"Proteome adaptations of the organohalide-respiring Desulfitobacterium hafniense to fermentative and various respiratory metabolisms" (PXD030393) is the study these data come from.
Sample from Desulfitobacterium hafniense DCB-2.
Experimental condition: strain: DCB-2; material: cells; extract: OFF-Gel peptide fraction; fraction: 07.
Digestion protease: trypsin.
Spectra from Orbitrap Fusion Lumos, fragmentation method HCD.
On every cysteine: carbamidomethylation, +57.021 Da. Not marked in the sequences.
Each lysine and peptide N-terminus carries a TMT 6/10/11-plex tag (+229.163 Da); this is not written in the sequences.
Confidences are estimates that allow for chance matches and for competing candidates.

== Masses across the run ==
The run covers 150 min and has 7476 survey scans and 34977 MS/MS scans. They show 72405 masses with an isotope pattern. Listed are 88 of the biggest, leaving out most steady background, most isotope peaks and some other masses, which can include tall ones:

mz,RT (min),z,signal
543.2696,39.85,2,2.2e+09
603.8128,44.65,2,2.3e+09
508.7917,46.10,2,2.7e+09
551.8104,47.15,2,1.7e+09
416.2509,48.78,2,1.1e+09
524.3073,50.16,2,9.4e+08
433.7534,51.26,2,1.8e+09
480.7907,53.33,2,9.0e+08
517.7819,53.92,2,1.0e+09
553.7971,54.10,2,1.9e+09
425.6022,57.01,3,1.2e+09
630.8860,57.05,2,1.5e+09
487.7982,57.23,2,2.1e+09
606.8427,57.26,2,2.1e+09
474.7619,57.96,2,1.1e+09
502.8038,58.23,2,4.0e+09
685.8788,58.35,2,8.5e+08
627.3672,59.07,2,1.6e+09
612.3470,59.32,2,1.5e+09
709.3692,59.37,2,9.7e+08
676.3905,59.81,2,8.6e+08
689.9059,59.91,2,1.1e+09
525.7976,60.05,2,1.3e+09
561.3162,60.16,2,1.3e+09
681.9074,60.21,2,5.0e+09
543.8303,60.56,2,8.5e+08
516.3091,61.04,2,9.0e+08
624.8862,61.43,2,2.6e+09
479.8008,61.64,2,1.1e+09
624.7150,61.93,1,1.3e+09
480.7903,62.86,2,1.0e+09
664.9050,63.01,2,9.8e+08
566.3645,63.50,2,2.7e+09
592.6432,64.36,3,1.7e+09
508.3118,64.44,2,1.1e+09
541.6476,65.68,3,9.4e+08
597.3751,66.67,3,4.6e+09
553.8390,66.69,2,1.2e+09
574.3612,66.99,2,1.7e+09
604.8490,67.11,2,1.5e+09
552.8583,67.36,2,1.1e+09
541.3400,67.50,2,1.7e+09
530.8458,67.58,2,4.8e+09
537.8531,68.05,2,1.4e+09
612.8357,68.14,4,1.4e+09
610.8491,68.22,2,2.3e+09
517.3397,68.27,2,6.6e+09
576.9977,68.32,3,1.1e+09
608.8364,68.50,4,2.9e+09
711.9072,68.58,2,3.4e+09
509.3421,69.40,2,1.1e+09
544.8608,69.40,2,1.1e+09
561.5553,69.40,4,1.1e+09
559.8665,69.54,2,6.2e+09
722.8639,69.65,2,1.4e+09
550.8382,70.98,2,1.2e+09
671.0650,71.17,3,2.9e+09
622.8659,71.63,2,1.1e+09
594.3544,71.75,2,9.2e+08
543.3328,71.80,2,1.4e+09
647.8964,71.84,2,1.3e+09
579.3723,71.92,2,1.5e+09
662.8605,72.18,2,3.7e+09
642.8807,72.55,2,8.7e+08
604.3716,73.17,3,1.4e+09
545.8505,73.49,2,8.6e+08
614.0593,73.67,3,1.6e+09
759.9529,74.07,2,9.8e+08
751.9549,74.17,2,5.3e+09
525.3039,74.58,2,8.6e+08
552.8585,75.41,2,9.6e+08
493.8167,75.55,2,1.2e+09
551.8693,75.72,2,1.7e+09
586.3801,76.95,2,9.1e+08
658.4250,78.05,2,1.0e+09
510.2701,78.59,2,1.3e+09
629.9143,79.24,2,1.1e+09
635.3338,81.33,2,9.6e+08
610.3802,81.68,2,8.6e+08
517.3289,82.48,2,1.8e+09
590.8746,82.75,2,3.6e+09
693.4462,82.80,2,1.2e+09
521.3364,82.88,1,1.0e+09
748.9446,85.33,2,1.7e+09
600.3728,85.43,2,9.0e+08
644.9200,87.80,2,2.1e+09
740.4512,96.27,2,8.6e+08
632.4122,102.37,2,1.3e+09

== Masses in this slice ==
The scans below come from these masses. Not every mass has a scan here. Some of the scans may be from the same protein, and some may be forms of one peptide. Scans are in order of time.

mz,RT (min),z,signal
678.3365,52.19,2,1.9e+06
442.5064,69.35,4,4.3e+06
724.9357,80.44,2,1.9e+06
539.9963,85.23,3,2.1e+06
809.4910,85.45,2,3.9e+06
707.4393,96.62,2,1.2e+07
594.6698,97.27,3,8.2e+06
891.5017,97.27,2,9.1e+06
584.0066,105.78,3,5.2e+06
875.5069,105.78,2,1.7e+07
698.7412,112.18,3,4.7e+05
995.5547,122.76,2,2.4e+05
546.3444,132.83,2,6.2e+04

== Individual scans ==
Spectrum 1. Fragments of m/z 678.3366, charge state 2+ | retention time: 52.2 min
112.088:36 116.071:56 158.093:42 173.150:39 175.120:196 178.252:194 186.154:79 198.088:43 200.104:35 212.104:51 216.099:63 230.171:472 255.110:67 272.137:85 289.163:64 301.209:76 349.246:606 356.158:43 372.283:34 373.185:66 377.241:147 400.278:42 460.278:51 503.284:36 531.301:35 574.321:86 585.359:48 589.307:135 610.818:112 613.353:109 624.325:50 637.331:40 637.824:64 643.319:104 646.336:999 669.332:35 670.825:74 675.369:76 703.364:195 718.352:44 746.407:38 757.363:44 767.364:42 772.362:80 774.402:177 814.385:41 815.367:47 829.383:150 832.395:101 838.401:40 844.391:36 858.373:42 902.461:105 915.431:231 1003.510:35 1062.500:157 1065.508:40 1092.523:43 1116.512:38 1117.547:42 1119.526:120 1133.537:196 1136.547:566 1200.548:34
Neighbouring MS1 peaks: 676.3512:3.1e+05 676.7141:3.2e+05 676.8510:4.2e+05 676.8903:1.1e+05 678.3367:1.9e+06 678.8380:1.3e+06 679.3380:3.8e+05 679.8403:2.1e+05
Match: FM[Oxidation]NEAQTNR
Chance of being right: 0.99
Assignments:
imm(R-17) 112.088
y1-17 158.093
y1 175.120
intact tag 230.171
y2-17 272.137
y2 289.163
a1 349.246
y3-17 373.185
b1 377.241
b2-64 460.278
b3-64 574.321
y5 589.307
precursor-64(2+) 646.336
precursor-18(2+) 669.332
b4-64 703.364
y6 718.352
b4 767.364
b5-64 774.402
y7-18 814.385
y7-17 815.367
y7 832.395
b5 838.401
b6-64 902.461
y8-64 915.431
b7-64 1003.510
b8-64 1117.547

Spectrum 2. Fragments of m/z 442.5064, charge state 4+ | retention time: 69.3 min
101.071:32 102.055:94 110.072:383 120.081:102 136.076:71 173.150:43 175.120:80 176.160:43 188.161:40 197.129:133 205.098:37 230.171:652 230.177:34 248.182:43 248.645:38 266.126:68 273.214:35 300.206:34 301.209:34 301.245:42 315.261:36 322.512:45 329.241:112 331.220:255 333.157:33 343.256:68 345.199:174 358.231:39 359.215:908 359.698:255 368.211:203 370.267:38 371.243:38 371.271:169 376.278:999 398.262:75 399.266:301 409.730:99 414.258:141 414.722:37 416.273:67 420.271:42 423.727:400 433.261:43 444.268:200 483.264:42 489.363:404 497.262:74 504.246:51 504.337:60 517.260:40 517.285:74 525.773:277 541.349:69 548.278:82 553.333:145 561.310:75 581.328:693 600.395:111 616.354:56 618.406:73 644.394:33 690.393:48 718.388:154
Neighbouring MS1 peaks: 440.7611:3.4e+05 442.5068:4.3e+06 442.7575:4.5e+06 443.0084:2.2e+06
Match: DVHHQFGVELK
Chance of being right: 0.99
Assignments:
imm(Q) 101.071
imm(E) 102.055
imm(H) 110.072
imm(F) 120.081
internal FG 205.098
intact tag 230.171
internal HQ 266.126
internal QFG 333.157
b1 345.199
b4(2+) 359.698
y1 376.278
b5-18(2+) 414.722
a2 416.273
b5(2+) 423.727
b2 444.268
y2 489.363
b6(2+) 497.262
b7-17(2+) 517.260
b7(2+) 525.773
a3 553.333
b3 581.328
y3-18 600.395
y3 618.406
a4 690.393
b4 718.388

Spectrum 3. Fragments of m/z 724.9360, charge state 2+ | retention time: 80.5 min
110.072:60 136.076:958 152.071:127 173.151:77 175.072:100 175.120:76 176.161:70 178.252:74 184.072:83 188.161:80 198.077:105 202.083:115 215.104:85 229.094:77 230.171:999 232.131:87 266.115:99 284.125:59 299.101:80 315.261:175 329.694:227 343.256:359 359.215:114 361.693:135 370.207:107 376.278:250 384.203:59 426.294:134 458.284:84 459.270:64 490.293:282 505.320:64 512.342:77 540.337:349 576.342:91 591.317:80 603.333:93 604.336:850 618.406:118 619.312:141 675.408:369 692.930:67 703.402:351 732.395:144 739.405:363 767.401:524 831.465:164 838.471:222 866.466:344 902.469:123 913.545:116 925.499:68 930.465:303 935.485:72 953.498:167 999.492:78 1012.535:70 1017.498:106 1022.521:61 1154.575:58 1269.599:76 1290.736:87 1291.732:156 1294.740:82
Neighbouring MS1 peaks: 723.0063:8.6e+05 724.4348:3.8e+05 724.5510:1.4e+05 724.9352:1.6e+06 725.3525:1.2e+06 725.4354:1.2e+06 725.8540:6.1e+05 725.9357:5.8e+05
Match: TCQLVLEK
Chance of being right: 0.75
Alternatives: something else (confidence 0.25)
Assignments:
intact tag 230.171
y1 376.278
y2 505.320
a3 591.317
y3 618.406
b3 619.312
b4 732.395
b5 831.465

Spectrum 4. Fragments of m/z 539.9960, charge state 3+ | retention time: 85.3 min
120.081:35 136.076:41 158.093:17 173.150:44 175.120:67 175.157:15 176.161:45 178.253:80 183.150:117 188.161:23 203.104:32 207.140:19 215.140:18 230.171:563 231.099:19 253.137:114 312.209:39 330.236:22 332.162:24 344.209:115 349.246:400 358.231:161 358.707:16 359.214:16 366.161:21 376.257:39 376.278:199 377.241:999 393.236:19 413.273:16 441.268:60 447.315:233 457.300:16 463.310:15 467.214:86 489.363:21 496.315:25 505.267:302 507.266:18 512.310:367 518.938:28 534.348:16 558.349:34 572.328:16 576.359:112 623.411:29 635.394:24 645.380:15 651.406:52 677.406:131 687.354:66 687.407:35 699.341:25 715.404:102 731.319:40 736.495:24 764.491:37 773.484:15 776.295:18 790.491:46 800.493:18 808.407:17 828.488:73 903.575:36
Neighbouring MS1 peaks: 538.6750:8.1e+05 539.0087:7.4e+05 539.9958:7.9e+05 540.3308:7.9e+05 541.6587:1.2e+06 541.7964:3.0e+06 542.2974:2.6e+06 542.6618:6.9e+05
Match: QM[Oxidation]PILLTEAK
Chance of being right: 0.99
Assignments:
intact tag 230.171
a1 330.236
b1 358.231
y1 376.278
b2-64 441.268
y2 447.315
b2 505.267
y3-18 558.349
y3 576.359
b4-64 651.406
y4 677.406
a4 687.407
b4 715.404
b5-64 764.491
y5 790.491
a5 800.493
b5 828.488
y6 903.575

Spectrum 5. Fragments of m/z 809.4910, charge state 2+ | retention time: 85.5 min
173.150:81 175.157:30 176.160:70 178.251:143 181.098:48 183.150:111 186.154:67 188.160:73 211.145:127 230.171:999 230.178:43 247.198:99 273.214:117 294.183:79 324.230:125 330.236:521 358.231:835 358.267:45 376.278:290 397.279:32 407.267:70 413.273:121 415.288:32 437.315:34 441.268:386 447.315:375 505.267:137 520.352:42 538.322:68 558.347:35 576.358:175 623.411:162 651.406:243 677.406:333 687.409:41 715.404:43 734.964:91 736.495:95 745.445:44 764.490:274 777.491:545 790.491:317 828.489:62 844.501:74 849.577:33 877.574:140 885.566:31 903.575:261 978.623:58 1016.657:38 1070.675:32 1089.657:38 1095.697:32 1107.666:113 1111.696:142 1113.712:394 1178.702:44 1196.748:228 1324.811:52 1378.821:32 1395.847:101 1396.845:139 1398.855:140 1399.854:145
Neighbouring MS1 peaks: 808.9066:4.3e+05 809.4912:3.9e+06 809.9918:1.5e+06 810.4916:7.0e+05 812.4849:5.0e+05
The same neutral mass as scan 4, in a different charge state and at about the same time. The peaks in common include that scan's b4, b5, y1, y2, y3, y4, y5 and y6.
Match: QM[Oxidation]PILLTEAK
Chance of being right: 0.99
Assignments:
intact tag 230.171
internal PIL 324.230
a1 330.236
b1 358.231
y1-18 358.267
y1 376.278
internal PILL 437.315
b2-64 441.268
y2 447.315
b2 505.267
b3-64 538.322
y3-18 558.347
y3 576.358
b4-64 651.406
y4 677.406
a4 687.409
b4 715.404
b5-64 764.490
precursor-64(2+) 777.491
y5 790.491
b5 828.489
b6-64 877.574
y6-18 885.566
y6 903.575
b7-64 978.623
y7 1016.657
y8-18 1095.697
b8-64 1107.666
y8 1113.712
b9-64 1178.702
y9-64 1196.748

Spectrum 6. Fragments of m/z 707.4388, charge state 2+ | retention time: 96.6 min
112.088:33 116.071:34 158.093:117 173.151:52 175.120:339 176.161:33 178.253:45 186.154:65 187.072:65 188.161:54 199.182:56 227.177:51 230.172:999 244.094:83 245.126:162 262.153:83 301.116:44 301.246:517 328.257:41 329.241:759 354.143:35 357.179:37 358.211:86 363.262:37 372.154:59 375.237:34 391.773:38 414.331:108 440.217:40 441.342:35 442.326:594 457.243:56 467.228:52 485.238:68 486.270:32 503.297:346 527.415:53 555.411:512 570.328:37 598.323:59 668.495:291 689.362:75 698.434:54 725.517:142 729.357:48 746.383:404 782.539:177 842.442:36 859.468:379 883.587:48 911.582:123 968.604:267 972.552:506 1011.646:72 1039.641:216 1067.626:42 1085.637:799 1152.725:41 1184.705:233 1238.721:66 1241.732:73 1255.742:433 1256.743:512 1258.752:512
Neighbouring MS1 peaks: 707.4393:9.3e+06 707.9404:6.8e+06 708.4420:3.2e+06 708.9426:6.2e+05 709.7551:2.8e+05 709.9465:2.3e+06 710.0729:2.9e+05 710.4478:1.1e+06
Match: VILLGGEGALSR
Chance of being right: 0.99
Assignments:
imm(R-17) 112.088
y1-17 158.093
y1 175.120
internal GE 187.072
internal IL-28 199.182
internal IL 227.177
intact tag 230.172
internal GGE 244.094
y2-17 245.126
y2 262.153
internal GGEG 301.116
a1 301.246
b1 329.241
internal LGGE 357.179
y3-17 358.211
y3 375.237
a2 414.331
b2 442.326
y5-17 486.270
y5 503.297
a3 527.415
b3 555.411
b4 668.495
y7 689.362
precursor-18(2+) 698.434
b5 725.517
y8-17 729.357
y8 746.383
b6 782.539
y9-17 842.442
y9 859.468
a7 883.587
b7 911.582
b8 968.604
y10 972.552
a9 1011.646
b9 1039.641
y11-18 1067.626
y11 1085.637
b10 1152.725

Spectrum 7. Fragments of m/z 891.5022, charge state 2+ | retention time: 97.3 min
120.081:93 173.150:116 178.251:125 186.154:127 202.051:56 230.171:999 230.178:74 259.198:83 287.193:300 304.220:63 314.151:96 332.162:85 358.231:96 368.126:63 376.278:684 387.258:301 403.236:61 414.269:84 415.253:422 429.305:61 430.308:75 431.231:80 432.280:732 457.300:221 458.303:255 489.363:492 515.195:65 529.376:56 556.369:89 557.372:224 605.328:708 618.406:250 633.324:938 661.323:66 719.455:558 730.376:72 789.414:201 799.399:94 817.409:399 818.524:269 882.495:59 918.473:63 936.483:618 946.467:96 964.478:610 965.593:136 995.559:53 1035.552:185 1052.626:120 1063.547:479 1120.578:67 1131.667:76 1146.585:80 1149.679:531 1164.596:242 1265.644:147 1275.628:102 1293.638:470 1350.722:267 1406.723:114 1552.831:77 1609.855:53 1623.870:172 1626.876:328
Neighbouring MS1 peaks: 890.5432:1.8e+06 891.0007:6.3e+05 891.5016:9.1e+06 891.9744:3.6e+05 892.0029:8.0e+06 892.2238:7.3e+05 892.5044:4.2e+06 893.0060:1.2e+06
Match: GQW[Dioxidation]PSFVTEIK
Chance of being right: 0.90
Assignments:
imm(F) 120.081
intact tag 230.171
a1 259.198
b1 287.193
internal PSF-18 314.151
internal PSF 332.162
y1 376.278
a2 387.258
b2 415.253
internal PSFV 431.231
y2 489.363
a3 605.328
y3 618.406
b3 633.324
internal PSFVTE 661.323
y4 719.455
b4 730.376
a5 789.414
b5-18 799.399
b5 817.409
y5 818.524
precursor-18(2+) 882.495
a6 936.483
b6-18 946.467
b6 964.478
y6 965.593
a7 1035.552
y7 1052.626
b7 1063.547
y8-18 1131.667
b8-18 1146.585
y8 1149.679
b8 1164.596
a9 1265.644
b9-18 1275.628
b9 1293.638
y9-17 1350.722
b10 1406.723

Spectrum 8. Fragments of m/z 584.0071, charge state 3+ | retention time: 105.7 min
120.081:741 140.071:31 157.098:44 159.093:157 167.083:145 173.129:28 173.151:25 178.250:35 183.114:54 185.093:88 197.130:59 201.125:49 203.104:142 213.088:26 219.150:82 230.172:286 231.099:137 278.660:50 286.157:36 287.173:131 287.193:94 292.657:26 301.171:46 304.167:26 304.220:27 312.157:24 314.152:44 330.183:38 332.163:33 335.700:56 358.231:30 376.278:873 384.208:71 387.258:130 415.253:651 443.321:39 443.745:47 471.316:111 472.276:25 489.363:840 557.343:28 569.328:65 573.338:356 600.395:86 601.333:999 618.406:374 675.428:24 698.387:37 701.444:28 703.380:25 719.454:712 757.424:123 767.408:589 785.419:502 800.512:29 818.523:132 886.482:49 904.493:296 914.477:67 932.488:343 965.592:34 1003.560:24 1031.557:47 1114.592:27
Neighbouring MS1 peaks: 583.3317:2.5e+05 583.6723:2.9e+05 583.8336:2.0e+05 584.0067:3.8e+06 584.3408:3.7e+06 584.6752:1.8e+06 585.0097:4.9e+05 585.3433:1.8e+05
Compared with scan 7, the neutral mass is about 31.99 Da lighter. The peaks in common include that scan's b1, b2, y1, y2, y3, y4, y5 and y6. Shifted by that mass: that scan's b3 to 601.333, b4 to 698.387, b5 to 785.419, b6 to 932.488, b7 to 1031.557.
Match: GQWPSFVTEIK
Chance of being right: 0.99
Assignments:
imm(F) 120.081
internal PS-28 157.098
imm(W) 159.093
internal PS-18 167.083
internal VT-28 173.129
internal VT-18 183.114
internal PS 185.093
internal VT 201.125
internal TE-28 203.104
internal TE-18 213.088
intact tag 230.172
internal TE 231.099
b1 287.193
internal PSF-18 314.152
internal PSF 332.163
y1 376.278
a2 387.258
b2 415.253
y2 489.363
a3 573.338
y3-18 600.395
b3 601.333
y3 618.406
b4 698.387
y4-18 701.444
y4 719.454
a5 757.424
b5-18 767.408
b5 785.419
y5-18 800.512
y5 818.523
a6 904.493
b6-18 914.477
b6 932.488
y6 965.592
a7 1003.560
b7 1031.557
b8-18 1114.592

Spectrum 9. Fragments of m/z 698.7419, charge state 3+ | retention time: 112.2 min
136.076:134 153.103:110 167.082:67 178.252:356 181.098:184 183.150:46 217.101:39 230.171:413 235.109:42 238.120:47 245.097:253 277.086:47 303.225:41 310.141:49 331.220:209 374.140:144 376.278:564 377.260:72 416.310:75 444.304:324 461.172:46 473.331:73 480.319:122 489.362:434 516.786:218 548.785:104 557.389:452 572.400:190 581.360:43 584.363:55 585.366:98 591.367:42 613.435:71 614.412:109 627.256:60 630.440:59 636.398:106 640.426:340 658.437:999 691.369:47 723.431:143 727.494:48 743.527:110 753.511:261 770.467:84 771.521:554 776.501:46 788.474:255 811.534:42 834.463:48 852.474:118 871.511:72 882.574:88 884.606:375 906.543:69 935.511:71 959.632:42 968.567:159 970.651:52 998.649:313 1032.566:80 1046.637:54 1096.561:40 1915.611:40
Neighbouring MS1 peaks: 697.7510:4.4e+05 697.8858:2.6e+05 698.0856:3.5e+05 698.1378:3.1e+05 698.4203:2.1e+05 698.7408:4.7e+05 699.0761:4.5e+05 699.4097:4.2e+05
Match: TILTLINPM[Oxidation]ESM[Oxidation]LK
Chance of being right: 0.99
Assignments:
internal PM[Oxidation]-28 217.101
intact tag 230.171
internal PM[Oxidation] 245.097
internal M[Oxidation]E 277.086
a1 303.225
b1 331.220
internal PM[Oxidation]E 374.140
y1 376.278
a2 416.310
b2 444.304
internal PM[Oxidation]ES 461.172
y2 489.362
y7-64(2+) 516.786
y7(2+) 548.785
b3 557.389
y3-64 572.400
a4 630.440
y3 636.398
b4-18 640.426
b4 658.437
y4 723.431
a5 743.527
b5-18 753.511
b5 771.521
y5-64 788.474
y5-18 834.463
y5 852.474
b6 884.606
y6-64 935.511
a7 970.651
b7 998.649
y7-64 1032.566
y7 1096.561

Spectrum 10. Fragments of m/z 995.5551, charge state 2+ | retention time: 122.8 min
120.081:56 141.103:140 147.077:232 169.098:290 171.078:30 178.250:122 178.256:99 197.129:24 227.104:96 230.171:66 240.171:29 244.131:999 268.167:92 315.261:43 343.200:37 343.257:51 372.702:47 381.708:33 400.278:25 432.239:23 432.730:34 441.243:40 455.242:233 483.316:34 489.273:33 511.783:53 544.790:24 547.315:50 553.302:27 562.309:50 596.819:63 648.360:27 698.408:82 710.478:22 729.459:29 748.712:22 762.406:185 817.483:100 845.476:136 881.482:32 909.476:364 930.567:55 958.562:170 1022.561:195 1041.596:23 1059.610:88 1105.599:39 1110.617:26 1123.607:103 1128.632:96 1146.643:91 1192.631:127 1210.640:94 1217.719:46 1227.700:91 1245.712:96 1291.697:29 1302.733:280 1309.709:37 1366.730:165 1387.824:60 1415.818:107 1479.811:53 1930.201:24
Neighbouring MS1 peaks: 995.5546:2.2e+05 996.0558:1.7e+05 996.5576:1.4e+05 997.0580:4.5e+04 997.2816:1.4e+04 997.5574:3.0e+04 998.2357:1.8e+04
Match: LGM[Oxidation]TNFLTSVGLPAVPQ
Chance of being right: 0.99
Assignments:
imm(F) 120.081
internal PA-28 141.103
y1 147.077
internal PA 169.098
internal VP 197.129
y2-17 227.104
intact tag 230.171
y2 244.131
internal GLP 268.167
a1 315.261
y3 343.200
b1 343.257
b2 400.278
b3-64 483.316
b3 547.315
b4 648.360
b5-64 698.408
b5 762.406
b6-64 845.476
a6 881.482
b6 909.476
b7-64 958.562
b7 1022.561
b8-64 1059.610
b8-18 1105.599
b8 1123.607
b9-64 1146.643
b9-18 1192.631
b9 1210.640
b10-64 1245.712
b10-18 1291.697
b11-64 1302.733
b10 1309.709
b11 1366.730
b12-64 1415.818
b12 1479.811

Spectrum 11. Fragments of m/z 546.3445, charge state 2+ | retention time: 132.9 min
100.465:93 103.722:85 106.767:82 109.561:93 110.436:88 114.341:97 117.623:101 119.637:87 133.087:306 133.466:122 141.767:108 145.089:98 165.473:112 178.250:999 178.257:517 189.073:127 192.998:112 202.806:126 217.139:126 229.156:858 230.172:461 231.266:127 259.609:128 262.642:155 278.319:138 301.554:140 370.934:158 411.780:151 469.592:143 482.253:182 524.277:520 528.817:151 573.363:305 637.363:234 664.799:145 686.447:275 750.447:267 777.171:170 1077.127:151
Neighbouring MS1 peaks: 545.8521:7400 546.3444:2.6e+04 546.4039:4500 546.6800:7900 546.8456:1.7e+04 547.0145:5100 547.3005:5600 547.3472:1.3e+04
Match: FM[Oxidation]LLLPL
Chance of being right: 0.98
Assignments:
y2 229.156
intact tag 230.172
b2 524.277
b3-64 573.363
b3 637.363
b4-64 686.447
b4 750.447

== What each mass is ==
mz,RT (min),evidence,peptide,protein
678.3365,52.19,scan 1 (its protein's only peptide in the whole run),FM[Oxidation]NEAQTNR,Fumarate reductase/succinate dehydrogenase flavoprotein domain protein (B8FPE6) (rests on one peptide)
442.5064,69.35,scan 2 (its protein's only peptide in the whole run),DVHHQFGVELK,murB (rests on one peptide)
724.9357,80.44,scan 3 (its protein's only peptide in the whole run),TCQLVLEK (uncertain),"Stage 0 sporulation protein A homolog (B8FSX6), if the peptide is right (rests on one peptide)"
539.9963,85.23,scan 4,QM[Oxidation]PILLTEAK,Putative cell wall binding repeat 2-containing protein (B8FWK9)
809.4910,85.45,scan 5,QM[Oxidation]PILLTEAK,Putative cell wall binding repeat 2-containing protein (B8FWK9)
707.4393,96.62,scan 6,VILLGGEGALSR,Putative cell wall binding repeat 2-containing protein (B8FWK9)
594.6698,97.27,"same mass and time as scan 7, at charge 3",GQW[Dioxidation]PSFVTEIK,"Sulfite reductase, dissimilatory-type alpha subunit (B8G0Q1)"
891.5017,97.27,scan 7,GQW[Dioxidation]PSFVTEIK,"Sulfite reductase, dissimilatory-type alpha subunit (B8G0Q1)"
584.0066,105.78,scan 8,GQWPSFVTEIK,"Sulfite reductase, dissimilatory-type alpha subunit (B8G0Q1)"
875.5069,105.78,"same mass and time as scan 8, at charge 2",GQWPSFVTEIK,"Sulfite reductase, dissimilatory-type alpha subunit (B8G0Q1)"
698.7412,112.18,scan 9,TILTLINPM[Oxidation]ESM[Oxidation]LK,histidine kinase (B8G2A4)
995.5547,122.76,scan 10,LGM[Oxidation]TNFLTSVGLPAVPQ,"Sulfite reductase, dissimilatory-type alpha subunit (B8G0Q1)"
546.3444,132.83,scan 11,FM[Oxidation]LLLPL,histidine kinase (B8G2A4)

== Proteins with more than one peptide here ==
- Scans 4, 5 and 6: 2 peptides of Putative cell wall binding repeat 2-containing protein (Dhaf_4506, B8FWK9). These scans cover residues 369-380 and 452-461 of its 619 residues.
- Scans 7, 8 and 10: 2 peptides of Sulfite reductase, dissimilatory-type alpha subunit (Dhaf_0252, B8G0Q1). These scans cover residues 15-25 and 361-377 of its 397 residues.
- Scans 9 and 11: 2 peptides of histidine kinase (Dhaf_1366, B8G2A4). These scans cover residues 88-101 and 448-454 of its 463 residues.